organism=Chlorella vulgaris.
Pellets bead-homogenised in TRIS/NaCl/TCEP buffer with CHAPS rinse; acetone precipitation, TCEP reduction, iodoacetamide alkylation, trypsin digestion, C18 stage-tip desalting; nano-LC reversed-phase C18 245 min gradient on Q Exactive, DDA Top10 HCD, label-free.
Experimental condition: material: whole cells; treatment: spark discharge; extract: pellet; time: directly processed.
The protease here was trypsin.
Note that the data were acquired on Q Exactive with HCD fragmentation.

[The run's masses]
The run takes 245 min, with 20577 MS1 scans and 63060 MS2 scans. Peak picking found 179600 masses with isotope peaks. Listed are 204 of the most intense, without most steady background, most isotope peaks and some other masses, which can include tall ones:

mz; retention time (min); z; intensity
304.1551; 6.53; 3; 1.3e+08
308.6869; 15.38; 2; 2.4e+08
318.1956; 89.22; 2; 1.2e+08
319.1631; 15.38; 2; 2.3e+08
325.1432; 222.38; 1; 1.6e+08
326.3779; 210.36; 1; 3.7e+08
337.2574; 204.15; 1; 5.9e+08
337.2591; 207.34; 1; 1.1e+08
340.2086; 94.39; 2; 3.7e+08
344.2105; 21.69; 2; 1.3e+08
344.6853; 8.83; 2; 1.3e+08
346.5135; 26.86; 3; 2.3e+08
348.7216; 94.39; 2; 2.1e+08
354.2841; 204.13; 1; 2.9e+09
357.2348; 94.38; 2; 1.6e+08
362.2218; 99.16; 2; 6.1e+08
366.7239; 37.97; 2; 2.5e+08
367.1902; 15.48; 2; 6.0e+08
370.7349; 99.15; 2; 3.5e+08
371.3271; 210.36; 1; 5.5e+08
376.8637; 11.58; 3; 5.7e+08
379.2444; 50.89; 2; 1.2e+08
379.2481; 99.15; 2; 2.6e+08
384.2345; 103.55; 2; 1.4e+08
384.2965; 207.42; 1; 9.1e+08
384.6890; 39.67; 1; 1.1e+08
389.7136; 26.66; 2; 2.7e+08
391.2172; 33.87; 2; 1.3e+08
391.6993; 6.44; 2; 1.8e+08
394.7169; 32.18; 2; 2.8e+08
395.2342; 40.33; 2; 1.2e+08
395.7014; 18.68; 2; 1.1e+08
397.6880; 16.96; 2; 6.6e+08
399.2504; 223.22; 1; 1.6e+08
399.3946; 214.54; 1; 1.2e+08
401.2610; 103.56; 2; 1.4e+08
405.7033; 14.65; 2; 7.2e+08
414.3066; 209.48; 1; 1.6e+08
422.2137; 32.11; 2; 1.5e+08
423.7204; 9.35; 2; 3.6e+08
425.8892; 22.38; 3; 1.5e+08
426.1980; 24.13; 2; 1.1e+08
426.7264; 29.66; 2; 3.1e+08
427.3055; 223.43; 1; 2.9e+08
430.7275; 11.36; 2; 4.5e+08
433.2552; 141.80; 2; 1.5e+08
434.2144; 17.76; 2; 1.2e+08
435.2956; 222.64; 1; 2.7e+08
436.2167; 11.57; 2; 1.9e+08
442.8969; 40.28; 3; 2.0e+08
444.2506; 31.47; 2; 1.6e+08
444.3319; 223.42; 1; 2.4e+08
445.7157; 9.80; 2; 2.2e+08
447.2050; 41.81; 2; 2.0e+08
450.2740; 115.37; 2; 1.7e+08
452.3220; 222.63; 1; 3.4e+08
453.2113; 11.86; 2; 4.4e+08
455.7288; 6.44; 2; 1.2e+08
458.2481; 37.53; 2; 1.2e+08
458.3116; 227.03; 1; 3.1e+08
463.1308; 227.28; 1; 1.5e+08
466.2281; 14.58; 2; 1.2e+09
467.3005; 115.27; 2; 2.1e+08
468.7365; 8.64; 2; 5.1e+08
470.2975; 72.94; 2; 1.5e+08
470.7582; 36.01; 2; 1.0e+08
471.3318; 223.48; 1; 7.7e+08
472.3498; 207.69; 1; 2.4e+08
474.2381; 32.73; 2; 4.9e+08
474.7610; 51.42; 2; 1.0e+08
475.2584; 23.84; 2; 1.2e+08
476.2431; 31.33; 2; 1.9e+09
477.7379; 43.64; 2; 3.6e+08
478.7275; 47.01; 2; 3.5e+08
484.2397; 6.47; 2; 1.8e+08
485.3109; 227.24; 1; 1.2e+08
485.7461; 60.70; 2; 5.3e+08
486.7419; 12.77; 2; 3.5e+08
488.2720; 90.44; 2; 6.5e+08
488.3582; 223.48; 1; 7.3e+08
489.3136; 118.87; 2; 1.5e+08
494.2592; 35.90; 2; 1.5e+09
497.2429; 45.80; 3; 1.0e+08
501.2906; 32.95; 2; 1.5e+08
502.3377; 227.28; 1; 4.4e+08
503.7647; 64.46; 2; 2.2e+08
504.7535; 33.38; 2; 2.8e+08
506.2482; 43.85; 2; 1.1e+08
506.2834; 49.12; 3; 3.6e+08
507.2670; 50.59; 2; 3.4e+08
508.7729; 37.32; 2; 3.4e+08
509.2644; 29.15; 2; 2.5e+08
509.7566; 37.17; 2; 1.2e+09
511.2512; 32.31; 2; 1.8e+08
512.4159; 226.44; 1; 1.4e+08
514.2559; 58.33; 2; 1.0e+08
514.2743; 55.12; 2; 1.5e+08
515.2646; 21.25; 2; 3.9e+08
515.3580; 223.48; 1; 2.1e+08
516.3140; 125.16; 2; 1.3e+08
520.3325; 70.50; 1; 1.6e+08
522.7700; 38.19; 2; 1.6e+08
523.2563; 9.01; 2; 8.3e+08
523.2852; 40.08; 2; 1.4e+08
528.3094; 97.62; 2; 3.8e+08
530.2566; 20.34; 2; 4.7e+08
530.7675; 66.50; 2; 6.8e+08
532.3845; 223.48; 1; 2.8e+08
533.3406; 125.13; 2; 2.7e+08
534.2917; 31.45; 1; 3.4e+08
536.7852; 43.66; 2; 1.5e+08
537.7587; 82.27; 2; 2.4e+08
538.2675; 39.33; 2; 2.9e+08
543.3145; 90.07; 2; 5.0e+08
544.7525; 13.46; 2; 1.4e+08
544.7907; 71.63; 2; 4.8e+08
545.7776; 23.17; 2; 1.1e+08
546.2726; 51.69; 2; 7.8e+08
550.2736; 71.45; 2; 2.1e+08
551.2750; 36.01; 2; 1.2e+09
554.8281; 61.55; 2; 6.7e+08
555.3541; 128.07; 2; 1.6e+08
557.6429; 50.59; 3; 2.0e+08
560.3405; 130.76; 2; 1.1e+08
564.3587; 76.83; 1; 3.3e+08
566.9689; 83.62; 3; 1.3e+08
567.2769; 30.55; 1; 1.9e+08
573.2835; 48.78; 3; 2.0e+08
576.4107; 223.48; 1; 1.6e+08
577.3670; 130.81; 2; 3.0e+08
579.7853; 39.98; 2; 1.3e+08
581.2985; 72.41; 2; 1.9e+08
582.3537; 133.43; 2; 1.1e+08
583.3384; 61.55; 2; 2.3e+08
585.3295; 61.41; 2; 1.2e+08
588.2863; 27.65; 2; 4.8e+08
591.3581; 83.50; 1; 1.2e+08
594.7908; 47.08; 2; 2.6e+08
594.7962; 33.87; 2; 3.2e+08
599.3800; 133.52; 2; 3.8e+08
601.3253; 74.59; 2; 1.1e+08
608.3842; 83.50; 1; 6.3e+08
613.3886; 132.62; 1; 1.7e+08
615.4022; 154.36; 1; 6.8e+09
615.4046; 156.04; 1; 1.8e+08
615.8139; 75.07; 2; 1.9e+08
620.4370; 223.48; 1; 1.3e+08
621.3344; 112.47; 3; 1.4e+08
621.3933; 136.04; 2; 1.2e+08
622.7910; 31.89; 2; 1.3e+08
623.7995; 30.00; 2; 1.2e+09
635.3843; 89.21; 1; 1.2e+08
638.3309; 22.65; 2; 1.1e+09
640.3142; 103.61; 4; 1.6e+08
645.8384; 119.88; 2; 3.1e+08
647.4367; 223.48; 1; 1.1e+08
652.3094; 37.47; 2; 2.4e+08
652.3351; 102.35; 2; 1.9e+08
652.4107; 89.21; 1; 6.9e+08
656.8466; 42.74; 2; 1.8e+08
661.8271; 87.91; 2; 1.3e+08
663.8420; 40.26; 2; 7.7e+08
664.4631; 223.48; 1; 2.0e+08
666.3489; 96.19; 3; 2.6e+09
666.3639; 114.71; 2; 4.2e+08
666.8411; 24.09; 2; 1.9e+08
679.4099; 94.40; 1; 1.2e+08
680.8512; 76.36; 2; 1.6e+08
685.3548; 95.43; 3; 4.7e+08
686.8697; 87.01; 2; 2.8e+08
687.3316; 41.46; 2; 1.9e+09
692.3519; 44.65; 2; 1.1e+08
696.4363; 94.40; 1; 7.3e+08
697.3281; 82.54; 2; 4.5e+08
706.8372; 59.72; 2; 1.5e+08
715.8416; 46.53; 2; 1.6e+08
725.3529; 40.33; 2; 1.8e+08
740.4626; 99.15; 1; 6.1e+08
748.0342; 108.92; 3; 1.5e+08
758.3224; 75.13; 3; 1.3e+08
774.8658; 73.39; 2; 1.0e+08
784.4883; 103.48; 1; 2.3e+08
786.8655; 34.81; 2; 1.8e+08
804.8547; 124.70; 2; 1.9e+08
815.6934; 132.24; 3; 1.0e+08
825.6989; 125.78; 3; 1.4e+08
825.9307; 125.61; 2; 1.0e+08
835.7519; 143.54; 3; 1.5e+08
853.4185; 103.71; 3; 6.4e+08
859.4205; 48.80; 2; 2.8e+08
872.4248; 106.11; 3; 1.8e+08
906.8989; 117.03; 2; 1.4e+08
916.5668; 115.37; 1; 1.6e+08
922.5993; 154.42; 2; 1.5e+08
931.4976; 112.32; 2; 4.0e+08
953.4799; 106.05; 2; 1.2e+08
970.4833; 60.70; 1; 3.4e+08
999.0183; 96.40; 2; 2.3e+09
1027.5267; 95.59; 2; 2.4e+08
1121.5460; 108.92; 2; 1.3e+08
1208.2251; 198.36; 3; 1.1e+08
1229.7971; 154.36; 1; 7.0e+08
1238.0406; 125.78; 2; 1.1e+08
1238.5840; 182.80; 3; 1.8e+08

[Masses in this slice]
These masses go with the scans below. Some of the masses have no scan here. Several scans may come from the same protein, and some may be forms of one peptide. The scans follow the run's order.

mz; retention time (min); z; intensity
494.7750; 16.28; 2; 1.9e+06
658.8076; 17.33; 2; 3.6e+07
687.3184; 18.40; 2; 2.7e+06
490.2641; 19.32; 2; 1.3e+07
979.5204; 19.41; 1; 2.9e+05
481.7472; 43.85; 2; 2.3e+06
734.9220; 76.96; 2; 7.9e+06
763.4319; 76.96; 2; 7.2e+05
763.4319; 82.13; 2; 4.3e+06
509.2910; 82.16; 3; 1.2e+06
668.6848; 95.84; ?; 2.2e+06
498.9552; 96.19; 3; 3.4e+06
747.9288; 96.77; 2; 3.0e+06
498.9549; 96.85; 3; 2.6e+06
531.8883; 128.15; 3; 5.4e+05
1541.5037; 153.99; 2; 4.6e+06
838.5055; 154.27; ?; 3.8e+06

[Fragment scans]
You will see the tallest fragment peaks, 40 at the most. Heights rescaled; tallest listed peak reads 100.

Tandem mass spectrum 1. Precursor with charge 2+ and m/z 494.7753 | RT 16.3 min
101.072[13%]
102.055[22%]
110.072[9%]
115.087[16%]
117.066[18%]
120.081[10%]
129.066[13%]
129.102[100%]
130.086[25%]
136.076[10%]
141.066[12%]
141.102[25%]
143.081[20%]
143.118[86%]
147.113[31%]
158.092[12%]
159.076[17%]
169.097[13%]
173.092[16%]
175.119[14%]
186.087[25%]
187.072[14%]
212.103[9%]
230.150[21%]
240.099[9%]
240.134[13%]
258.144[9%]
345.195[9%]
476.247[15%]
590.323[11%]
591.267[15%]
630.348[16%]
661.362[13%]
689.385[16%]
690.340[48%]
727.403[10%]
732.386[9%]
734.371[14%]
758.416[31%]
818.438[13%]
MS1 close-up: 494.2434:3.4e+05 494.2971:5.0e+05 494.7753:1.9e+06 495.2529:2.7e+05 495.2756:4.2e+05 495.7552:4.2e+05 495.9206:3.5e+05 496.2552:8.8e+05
Annotation:
  129.102 y1-H2O
  130.086 y1-NH3
  143.118 a1
  147.113 y1
  258.144 y3-NH3
  476.247 y6
  591.267 y7
  690.340 y8
  818.438 y9
Sequence: (+57.02)-LKVDGGSGAK (prob. 90%)
Protein: Cystatin domain-containing protein (D9Q98_009948, A0A9D4TFQ7)

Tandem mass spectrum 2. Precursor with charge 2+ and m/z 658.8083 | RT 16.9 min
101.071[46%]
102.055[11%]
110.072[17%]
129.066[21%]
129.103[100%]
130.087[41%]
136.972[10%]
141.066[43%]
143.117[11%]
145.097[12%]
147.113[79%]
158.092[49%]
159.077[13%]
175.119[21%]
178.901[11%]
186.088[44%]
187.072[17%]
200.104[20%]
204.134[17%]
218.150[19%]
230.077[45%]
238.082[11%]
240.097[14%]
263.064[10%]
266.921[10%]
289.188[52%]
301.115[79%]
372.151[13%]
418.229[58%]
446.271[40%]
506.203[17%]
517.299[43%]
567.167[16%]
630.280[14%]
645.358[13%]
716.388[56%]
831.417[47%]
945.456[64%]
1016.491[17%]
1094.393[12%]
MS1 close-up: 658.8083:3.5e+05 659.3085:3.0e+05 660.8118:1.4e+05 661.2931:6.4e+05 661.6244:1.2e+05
Annotation:
  101.071 Q immonium
  102.055 E immonium
  129.103 y1-H2O
  130.087 y1-NH3
  147.113 y1
  158.092 internal NA-CO
  159.077 a2
  186.088 internal NA
  187.072 b2
  200.104 internal AQ
  218.150 y2
  230.077 internal DN
  289.188 y3
  301.115 b3
  372.151 b4
  418.229 y4
  517.299 y5
  645.358 y6
  716.388 y7
  831.417 y8
  945.456 y9
  1016.491 y10
Sequence: ADNANDAQVEAAK (prob. 99%)
Protein: Cystatin domain-containing protein (D9Q98_009948, A0A9D4TFQ7)

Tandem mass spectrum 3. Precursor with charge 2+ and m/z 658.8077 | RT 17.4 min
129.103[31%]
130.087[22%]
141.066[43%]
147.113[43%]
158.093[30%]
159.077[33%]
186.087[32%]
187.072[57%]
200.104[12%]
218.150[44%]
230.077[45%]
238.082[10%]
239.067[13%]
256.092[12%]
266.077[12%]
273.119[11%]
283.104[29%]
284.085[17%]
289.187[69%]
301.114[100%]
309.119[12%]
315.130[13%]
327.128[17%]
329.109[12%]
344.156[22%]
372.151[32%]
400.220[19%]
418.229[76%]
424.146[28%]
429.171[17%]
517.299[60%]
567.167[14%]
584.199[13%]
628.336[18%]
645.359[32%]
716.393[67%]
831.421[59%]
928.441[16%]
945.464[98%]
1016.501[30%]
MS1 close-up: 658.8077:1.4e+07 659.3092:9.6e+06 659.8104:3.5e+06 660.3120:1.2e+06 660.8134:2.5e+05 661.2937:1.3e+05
Same precursor as scan 2. Shared peaks include that scan's y3, y4, y5, y6, y7, y8, y9 and y10.
Annotation:
  129.103 y1-H2O
  130.087 y1-NH3
  147.113 y1
  158.093 internal NA-CO
  159.077 a2
  186.087 internal NA
  187.072 b2
  200.104 internal AQ
  218.150 y2
  230.077 internal DN
  273.119 a3
  283.104 b3-H2O
  284.085 b3-NH3
  289.187 y3
  301.114 b3
  315.130 internal DAQ
  344.156 a4
  372.151 b4
  400.220 y4-H2O
  418.229 y4
  429.171 internal NDAQ
  517.299 y5
  584.199 b6-NH3
  628.336 y6-NH3
  645.359 y6
  716.393 y7
  831.421 y8
  928.441 y9-NH3
  945.464 y9
  1016.501 y10
Sequence: ADNANDAQVEAAK (prob. 99%)
Protein: Cystatin domain-containing protein (D9Q98_009948, A0A9D4TFQ7)

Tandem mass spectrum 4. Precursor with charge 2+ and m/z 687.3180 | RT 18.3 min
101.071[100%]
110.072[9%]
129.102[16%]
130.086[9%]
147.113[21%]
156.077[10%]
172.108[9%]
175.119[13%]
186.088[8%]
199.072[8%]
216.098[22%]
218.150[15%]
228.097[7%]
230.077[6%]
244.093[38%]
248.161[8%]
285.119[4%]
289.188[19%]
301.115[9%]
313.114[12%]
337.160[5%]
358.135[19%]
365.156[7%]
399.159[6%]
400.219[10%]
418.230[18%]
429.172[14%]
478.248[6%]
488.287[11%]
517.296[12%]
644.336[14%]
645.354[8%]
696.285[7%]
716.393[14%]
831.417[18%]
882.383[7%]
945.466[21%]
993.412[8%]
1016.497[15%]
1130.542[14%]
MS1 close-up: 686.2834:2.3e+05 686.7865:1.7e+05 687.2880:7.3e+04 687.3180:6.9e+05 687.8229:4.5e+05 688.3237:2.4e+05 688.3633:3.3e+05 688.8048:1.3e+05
Compared with scan 2, the neutral mass is about 57.02 Da heavier. Shared peaks include that scan's y3, y4, y5, y6, y7, y8, y9 and y10. Shifted by that mass: that scan's b2 to 244.093, b3 to 358.135, b4 to 429.172.
Annotation:
  101.071 a1
  129.102 y1-H2O
  130.086 y1-NH3
  147.113 y1
  186.088 internal NA
  216.098 a2
  218.150 y2
  230.077 internal DN
  244.093 b2
  289.188 y3
  301.115 internal DNA
  358.135 b3
  400.219 y4-H2O
  418.230 y4
  429.172 b4
  517.296 y5
  645.354 y6
  716.393 y7
  831.417 y8
  945.466 y9
  1016.497 y10
  1130.542 y11
Sequence: (+57.02)-ADNANDAQVEAAK (prob. 70%)
Protein: Cystatin domain-containing protein (D9Q98_009948, A0A9D4TFQ7), if the peptide is right

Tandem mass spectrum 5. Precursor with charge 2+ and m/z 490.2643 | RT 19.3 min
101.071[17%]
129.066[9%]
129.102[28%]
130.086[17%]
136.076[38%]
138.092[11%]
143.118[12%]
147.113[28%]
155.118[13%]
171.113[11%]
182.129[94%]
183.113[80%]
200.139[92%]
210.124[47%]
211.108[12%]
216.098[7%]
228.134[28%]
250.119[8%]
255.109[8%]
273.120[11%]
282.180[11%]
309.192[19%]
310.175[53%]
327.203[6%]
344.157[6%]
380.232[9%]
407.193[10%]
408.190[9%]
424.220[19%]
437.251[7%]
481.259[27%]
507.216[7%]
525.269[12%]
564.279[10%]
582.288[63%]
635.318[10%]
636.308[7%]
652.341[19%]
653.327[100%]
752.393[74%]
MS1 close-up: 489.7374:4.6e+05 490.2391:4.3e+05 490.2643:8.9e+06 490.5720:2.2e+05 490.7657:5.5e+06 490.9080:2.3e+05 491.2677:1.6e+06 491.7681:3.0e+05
Annotation:
  101.071 a1
  129.066 internal AG
  129.102 y1-H2O
  130.086 y1-NH3
  136.076 Y immonium
  143.118 internal VA-CO
  147.113 y1
  171.113 internal VA
  200.139 a2
  210.124 b2-H2O
  211.108 b2-NH3
  216.098 internal TN
  228.134 b2
  255.109 internal GTN-H2O
  273.120 internal GTN
  309.192 b3-H2O
  310.175 y2
  327.203 b3
  344.157 internal AGTN
  380.232 b4-H2O
  407.193 y3-NH3
  424.220 y3
  437.251 b5-H2O
  481.259 precursor-H2O++
  525.269 y4
  564.279 y5-H2O
  582.288 y5
  635.318 y6-H2O
  652.341 b7-H2O
  653.327 y6
  752.393 y7
Sequence: QVVAGTNYK (prob. 99%)
Protein: Cystatin domain-containing protein (D9Q98_009948, A0A9D4TFQ7)

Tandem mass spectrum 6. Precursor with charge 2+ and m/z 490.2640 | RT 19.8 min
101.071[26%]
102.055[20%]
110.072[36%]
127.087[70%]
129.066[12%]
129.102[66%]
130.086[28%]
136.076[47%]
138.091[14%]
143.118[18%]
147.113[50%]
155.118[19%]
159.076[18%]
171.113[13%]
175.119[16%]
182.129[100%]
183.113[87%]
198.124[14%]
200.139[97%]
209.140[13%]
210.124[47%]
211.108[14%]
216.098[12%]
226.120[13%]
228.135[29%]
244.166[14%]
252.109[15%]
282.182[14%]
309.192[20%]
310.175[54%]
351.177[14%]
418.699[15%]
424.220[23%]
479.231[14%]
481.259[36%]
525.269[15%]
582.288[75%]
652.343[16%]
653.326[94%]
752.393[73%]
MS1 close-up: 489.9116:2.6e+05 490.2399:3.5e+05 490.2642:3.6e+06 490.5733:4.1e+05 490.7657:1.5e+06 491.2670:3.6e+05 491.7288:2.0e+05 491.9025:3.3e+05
Same precursor as scan 5. Shared peaks include scan 5's b2, y1, y2, y3, y4, y5, y6 and y7.
Annotation:
  101.071 a1
  129.066 internal AG
  129.102 y1-H2O
  130.086 y1-NH3
  136.076 Y immonium
  143.118 internal VA-CO
  147.113 y1
  159.076 internal GT
  171.113 internal VA
  200.139 a2
  210.124 b2-H2O
  211.108 b2-NH3
  216.098 internal TN
  228.135 b2
  309.192 b3-H2O
  310.175 y2
  424.220 y3
  481.259 precursor-H2O++
  525.269 y4
  582.288 y5
  652.343 b7-H2O
  653.326 y6
  752.393 y7
Sequence: QVVAGTNYK (prob. 99%)
Protein: Cystatin domain-containing protein (D9Q98_009948, A0A9D4TFQ7)

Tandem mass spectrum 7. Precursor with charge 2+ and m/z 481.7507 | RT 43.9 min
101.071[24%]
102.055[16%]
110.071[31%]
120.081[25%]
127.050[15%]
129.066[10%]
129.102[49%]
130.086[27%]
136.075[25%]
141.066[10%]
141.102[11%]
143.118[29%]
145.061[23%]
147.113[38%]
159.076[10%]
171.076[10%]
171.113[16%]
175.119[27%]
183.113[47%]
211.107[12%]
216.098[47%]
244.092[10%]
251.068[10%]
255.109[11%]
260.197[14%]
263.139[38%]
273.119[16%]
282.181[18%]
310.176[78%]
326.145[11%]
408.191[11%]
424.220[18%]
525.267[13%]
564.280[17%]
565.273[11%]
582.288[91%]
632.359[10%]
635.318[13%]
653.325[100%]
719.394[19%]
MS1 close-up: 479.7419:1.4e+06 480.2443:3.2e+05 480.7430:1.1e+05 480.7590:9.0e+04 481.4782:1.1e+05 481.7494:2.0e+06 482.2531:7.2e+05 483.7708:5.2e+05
Compared with scan 6, this peptide measures about 17.03 Da lighter. Recurring here: scan 6's y1, y3, y4 and y5. Shifted by that mass: scan 6's b2 to 211.107.
Annotation:
  101.071 Q immonium
  129.066 internal AG
  129.102 y1-H2O
  130.086 y1-NH3
  136.075 Y immonium
  141.066 internal GT-H2O
  143.118 internal VA-CO
  147.113 y1
  159.076 internal GT
  171.113 internal VA
  183.113 a2
  211.107 b2
  216.098 internal TN
  255.109 internal GTN-H2O
  263.139 y4++
  273.119 internal GTN
  282.181 a3
  310.176 b3
  424.220 y3
  525.267 y4
  564.280 y5-H2O
  582.288 y5
  635.318 b7-H2O
  653.325 b7
Sequence: (-17.03)-QVVAGTNYK (prob. 99%)
Protein: Cystatin domain-containing protein (D9Q98_009948, A0A9D4TFQ7)

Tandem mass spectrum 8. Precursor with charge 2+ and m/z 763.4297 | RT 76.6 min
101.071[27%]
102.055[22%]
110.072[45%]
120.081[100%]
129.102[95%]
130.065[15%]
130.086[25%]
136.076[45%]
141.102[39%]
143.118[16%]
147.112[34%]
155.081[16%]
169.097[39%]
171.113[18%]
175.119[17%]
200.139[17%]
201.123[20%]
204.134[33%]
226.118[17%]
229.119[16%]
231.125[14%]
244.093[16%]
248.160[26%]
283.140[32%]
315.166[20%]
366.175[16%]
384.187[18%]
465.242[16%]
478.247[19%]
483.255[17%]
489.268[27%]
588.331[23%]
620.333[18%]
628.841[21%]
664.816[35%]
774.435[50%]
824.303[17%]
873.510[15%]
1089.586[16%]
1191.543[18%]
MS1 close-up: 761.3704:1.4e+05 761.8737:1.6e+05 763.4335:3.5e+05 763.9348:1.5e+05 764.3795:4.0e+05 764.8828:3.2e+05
Annotation:
  129.102 y1-H2O
  130.086 y1-NH3
  143.118 a2
  147.112 y1
  171.113 b2
  283.140 internal PAN
  315.166 y2-H2O
  384.187 internal PANT
  483.255 internal PANTV
  489.268 y4
  588.331 y5
  620.333 y12-NH3++
  628.841 y12++
  774.435 y7
  873.510 y8
Sequence: LGVPANTVSVVGVE(+57.02)K (prob. 75%)
Protein: Cystatin domain-containing protein (D9Q98_009948, A0A9D4TFQ7), if the peptide is right

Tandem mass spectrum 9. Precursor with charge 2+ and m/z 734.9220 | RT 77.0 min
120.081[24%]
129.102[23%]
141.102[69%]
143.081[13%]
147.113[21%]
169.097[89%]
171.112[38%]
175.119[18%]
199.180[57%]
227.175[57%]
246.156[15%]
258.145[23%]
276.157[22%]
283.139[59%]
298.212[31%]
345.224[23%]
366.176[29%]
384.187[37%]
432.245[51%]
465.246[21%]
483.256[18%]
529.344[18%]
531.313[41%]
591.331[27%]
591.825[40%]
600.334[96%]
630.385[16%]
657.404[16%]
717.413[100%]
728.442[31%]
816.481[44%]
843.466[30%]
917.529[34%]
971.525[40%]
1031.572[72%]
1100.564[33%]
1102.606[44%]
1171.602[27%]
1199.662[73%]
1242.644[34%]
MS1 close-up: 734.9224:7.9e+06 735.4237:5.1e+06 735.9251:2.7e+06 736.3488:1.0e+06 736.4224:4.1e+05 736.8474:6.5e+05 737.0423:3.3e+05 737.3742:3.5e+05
Annotation:
  129.102 y1-H2O
  141.102 internal PA-CO
  147.113 y1
  169.097 internal PA
  171.112 b2
  258.145 y2-H2O
  276.157 y2
  283.139 internal PAN
  384.187 internal PANT
  432.245 y4
  483.256 internal PANTV
  531.313 y5
  591.331 y12-H2O++
  591.825 y12-NH3++
  600.334 y12++
  630.385 y6
  717.413 y7
  816.481 y8
  917.529 y9
  1031.572 y10
  1102.606 y11
  1199.662 y12
Sequence: LGVPANTVSVVGVEK (prob. 99%)
Protein: Cystatin domain-containing protein (D9Q98_009948, A0A9D4TFQ7)

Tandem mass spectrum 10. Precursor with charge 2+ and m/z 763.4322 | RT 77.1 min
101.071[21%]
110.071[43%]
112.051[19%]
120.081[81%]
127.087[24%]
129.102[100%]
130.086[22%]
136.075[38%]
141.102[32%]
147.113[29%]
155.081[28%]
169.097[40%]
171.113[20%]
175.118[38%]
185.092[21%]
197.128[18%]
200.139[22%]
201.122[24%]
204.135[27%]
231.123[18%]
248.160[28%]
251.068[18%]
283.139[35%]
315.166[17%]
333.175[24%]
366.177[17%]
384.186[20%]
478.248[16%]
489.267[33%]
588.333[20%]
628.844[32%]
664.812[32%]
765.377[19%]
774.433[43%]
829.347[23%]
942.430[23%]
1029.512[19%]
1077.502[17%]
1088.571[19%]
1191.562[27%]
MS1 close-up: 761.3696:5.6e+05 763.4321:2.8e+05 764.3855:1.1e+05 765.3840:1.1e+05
Against scan 9, this peptide measures about 57.02 Da heavier. The peaks in common include that scan's b2 and y1. Shifted by that mass, divided by the ion's charge: that scan's y2 to 333.175, y4 to 489.267, y5 to 588.333, y7 to 774.433, y12++ to 628.844.
Annotation:
  129.102 y1-H2O
  130.086 y1-NH3
  147.113 y1
  171.113 b2
  283.139 internal PAN
  315.166 y2-H2O
  333.175 y2
  384.186 internal PANT
  489.267 y4
  588.333 y5
  628.844 y12++
  774.433 y7
Sequence: LGVPANTVSVVGVE(+57.02)K (prob. 75%)
Protein: Cystatin domain-containing protein (D9Q98_009948, A0A9D4TFQ7), if the peptide is right

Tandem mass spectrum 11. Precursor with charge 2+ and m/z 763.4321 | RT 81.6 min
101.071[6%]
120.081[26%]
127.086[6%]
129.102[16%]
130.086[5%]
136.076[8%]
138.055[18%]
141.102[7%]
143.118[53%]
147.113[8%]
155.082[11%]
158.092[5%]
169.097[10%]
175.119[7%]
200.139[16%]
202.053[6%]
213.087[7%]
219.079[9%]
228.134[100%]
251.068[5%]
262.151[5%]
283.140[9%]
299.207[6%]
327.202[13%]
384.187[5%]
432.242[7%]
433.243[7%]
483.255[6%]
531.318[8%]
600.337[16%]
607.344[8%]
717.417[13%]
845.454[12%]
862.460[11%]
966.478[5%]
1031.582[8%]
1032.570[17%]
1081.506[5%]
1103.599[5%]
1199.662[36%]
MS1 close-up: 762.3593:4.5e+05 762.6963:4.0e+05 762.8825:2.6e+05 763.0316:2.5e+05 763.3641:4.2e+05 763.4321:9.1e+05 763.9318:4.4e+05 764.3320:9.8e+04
Relative to scan 9, this peptide measures about 57.02 Da heavier. Recurring here: that scan's y1, y4, y5, y7, y10, y12 and y12++. Shifted by that mass: that scan's b2 to 228.134.
Annotation:
  129.102 y1-H2O
  130.086 y1-NH3
  141.102 internal PA-CO
  143.118 a1
  147.113 y1
  169.097 internal PA
  200.139 a2
  228.134 b2
  283.140 internal PAN
  299.207 a3
  327.202 b3
  384.187 internal PANT
  432.242 y4
  483.255 internal PANTV
  531.318 y5
  600.337 y12++
  717.417 y7
  1031.582 y10
  1199.662 y12
Sequence: (+57.02)-LGVPANTVSVVGVEK (prob. 70%)
Protein: Cystatin domain-containing protein (D9Q98_009948, A0A9D4TFQ7), if the peptide is right

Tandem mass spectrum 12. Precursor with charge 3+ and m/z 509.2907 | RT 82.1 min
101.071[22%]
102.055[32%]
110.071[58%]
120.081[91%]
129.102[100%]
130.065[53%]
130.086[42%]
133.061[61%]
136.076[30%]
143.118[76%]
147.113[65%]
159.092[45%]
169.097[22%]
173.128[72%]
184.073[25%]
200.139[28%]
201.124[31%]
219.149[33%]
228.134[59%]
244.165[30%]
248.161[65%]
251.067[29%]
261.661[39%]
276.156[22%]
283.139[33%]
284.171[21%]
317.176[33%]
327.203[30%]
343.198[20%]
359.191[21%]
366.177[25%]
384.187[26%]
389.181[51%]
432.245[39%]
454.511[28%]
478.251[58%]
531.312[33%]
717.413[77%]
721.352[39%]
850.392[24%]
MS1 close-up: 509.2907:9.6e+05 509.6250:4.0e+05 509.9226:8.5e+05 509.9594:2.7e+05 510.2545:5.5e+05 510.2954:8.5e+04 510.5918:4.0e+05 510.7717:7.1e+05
Relative to scan 9, the neutral mass is about 57.02 Da heavier. The peaks in common include scan 9's y1, y2, y4, y5 and y7. Moved by the same mass: that scan's b2 to 228.134.
Annotation:
  102.055 E immonium
  129.102 y1-H2O
  130.086 y1-NH3
  143.118 a1
  147.113 y1
  200.139 a2
  228.134 b2
  276.156 y2
  283.139 internal PAN
  327.203 b3
  343.198 internal SVVG
  384.187 internal PANT
  432.245 y4
  531.312 y5
  717.413 y7
Sequence: (+57.02)-LGVPANTVSVVGVEK (prob. 70%)
Protein: Cystatin domain-containing protein (D9Q98_009948, A0A9D4TFQ7), if the peptide is right

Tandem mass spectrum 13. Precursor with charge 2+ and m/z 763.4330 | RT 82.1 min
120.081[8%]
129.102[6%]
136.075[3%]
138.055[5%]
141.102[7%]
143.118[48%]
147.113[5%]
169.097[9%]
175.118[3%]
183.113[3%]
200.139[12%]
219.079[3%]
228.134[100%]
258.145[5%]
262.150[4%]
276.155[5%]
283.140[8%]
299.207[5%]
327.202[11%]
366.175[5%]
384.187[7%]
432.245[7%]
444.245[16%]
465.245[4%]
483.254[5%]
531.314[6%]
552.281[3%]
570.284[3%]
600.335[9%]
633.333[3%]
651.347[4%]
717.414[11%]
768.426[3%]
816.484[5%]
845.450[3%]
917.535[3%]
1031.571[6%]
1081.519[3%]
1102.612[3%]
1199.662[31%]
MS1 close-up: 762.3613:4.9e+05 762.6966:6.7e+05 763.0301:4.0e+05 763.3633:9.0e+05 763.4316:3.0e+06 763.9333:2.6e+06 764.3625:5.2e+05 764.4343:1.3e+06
Relative to scan 9, this peptide measures about 57.02 Da heavier. The peaks in common include that scan's y5, y7, y8, y9, y10, y11, y12 and y12++. Moved by the same mass: that scan's b2 to 228.134.
Annotation:
  129.102 y1-H2O
  141.102 internal PA-CO
  143.118 a1
  147.113 y1
  169.097 internal PA
  200.139 a2
  228.134 b2
  258.145 y2-H2O
  276.155 y2
  283.140 internal PAN
  299.207 a3
  327.202 b3
  384.187 internal PANT
  432.245 y4
  483.254 internal PANTV
  531.314 y5
  570.284 internal PANTVS
  600.335 y12++
  717.414 y7
  816.484 y8
  917.535 y9
  1031.571 y10
  1102.612 y11
  1199.662 y12
Sequence: (+57.02)-LGVPANTVSVVGVEK (prob. 70%)
Protein: Cystatin domain-containing protein (D9Q98_009948, A0A9D4TFQ7), if the peptide is right

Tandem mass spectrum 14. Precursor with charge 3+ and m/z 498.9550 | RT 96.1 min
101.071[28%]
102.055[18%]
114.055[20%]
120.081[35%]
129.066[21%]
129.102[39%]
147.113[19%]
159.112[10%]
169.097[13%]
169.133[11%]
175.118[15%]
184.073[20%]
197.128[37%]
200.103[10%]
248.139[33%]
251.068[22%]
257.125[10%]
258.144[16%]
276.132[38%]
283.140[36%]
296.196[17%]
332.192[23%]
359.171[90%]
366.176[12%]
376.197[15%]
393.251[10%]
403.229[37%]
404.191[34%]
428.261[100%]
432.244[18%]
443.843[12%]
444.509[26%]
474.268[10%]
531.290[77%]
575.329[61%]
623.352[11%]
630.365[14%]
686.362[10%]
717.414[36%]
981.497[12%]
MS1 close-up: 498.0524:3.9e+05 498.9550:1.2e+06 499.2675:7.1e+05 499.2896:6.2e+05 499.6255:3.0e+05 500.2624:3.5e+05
Annotation:
  102.055 E immonium
  129.102 y1-H2O
  147.113 y1
  169.133 a2
  197.128 b2
  258.144 y2-H2O
  296.196 b3
  393.251 b4
  432.244 y4
  717.414 y7
Sequence: (+26.02)-LGVPANTVSVVGVEK (prob. 40%)
Protein: Cystatin domain-containing protein (D9Q98_009948, A0A9D4TFQ7), if the peptide is right

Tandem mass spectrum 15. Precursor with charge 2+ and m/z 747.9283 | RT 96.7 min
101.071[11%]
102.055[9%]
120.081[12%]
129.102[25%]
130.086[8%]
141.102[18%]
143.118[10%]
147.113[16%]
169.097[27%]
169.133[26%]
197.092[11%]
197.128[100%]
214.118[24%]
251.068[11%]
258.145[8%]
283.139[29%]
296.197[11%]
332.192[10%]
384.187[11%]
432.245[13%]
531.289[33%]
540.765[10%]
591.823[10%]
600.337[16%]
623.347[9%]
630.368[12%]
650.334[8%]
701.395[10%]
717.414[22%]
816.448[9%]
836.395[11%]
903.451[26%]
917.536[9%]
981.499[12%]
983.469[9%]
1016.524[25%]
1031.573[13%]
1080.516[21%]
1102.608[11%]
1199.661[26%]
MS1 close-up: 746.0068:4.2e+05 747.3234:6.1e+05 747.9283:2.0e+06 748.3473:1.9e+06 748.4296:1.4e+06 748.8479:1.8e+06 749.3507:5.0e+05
Compared with scan 9, the neutral mass is about 26.01 Da heavier. The peaks in common include scan 9's y1, y4, y7, y9, y10, y11, y12 and y12++. Moved by the same mass: scan 9's b2 to 197.128.
Annotation:
  102.055 E immonium
  129.102 y1-H2O
  130.086 y1-NH3
  141.102 internal PA-CO
  147.113 y1
  169.097 internal PA
  169.133 a2
  197.128 b2
  258.145 y2-H2O
  283.139 internal PAN
  296.197 b3
  384.187 internal PANT
  432.245 y4
  591.823 y12-NH3++
  600.337 y12++
  717.414 y7
  917.536 y9
  1031.573 y10
  1102.608 y11
  1199.661 y12
Sequence: (+26.02)-LGVPANTVSVVGVEK (prob. 85%)
Protein: Cystatin domain-containing protein (D9Q98_009948, A0A9D4TFQ7)

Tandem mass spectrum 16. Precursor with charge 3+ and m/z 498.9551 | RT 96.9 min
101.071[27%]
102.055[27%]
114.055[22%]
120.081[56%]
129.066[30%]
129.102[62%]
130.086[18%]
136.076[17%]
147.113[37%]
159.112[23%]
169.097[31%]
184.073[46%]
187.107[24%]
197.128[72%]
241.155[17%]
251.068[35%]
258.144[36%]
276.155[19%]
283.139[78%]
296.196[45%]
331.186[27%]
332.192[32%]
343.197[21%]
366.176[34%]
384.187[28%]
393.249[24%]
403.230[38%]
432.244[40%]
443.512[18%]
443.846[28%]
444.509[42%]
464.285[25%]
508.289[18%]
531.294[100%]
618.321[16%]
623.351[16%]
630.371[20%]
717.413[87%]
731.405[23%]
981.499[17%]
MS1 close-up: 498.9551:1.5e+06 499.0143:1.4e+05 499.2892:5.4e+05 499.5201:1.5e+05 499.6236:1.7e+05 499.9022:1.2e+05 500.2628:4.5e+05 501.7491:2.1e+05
Same neutral mass as scan 15, at another charge and at about the same time. Recurring here: that scan's b2, b3, y1, y4 and y7.
Annotation:
  102.055 E immonium
  129.102 y1-H2O
  130.086 y1-NH3
  147.113 y1
  197.128 b2
  258.144 y2-H2O
  276.155 y2
  283.139 internal PAN
  296.196 b3
  343.197 internal SVVG
  384.187 internal PANT
  393.249 b4
  432.244 y4
  464.285 b5
  717.413 y7
Sequence: (+26.02)-LGVPANTVSVVGVEK (prob. 90%)
Protein: Cystatin domain-containing protein (D9Q98_009948, A0A9D4TFQ7)

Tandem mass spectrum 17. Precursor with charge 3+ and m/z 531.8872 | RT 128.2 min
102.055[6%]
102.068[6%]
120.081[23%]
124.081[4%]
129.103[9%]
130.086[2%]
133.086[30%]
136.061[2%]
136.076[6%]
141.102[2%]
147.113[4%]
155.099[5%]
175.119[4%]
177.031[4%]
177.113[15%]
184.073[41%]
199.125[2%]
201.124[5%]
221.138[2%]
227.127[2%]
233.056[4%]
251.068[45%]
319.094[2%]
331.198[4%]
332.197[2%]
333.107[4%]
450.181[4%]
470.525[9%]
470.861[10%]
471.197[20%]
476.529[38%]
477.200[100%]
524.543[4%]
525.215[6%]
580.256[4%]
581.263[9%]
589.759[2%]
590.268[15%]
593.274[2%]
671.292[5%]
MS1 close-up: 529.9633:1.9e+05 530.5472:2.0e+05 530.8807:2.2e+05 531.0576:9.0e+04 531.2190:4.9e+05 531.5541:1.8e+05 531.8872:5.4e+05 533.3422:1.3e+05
Annotation: nothing assigned
Sequence: unassigned

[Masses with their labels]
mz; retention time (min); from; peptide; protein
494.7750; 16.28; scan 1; (+57.02)-LKVDGGSGAK; Cystatin domain-containing protein (A0A9D4TFQ7)
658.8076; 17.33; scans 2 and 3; ADNANDAQVEAAK; Cystatin domain-containing protein (A0A9D4TFQ7)
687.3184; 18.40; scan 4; (+57.02)-ADNANDAQVEAAK (uncertain); Cystatin domain-containing protein (A0A9D4TFQ7), if the peptide is right
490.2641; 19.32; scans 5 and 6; QVVAGTNYK; Cystatin domain-containing protein (A0A9D4TFQ7)
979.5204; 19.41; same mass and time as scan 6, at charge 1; QVVAGTNYK; Cystatin domain-containing protein (A0A9D4TFQ7)
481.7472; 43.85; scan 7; (-17.03)-QVVAGTNYK; Cystatin domain-containing protein (A0A9D4TFQ7)
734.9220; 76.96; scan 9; LGVPANTVSVVGVEK; Cystatin domain-containing protein (A0A9D4TFQ7)
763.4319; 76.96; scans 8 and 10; LGVPANTVSVVGVE(+57.02)K (uncertain); Cystatin domain-containing protein (A0A9D4TFQ7), if the peptide is right
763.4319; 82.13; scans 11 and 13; (+57.02)-LGVPANTVSVVGVEK (uncertain); Cystatin domain-containing protein (A0A9D4TFQ7), if the peptide is right
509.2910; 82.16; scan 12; (+57.02)-LGVPANTVSVVGVEK (uncertain); Cystatin domain-containing protein (A0A9D4TFQ7), if the peptide is right
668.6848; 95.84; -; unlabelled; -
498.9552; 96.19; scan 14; (+26.02)-LGVPANTVSVVGVEK (only a guess); Cystatin domain-containing protein (A0A9D4TFQ7), if the peptide is right
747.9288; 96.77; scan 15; (+26.02)-LGVPANTVSVVGVEK; Cystatin domain-containing protein (A0A9D4TFQ7)
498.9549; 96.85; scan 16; (+26.02)-LGVPANTVSVVGVEK; Cystatin domain-containing protein (A0A9D4TFQ7)
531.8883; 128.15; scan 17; unlabelled; -
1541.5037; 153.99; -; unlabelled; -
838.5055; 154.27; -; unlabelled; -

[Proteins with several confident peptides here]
- Scans 1, 2, 3, 5, 6, 7, 9, 15 and 16: 4 peptides of Cystatin domain-containing protein (D9Q98_009948, A0A9D4TFQ7). These scans cover residues 8-20, 27-50 and 53-62 of its 187 residues. Scans 4, 8, 10, 11, 12, 13 and 14 may belong here too.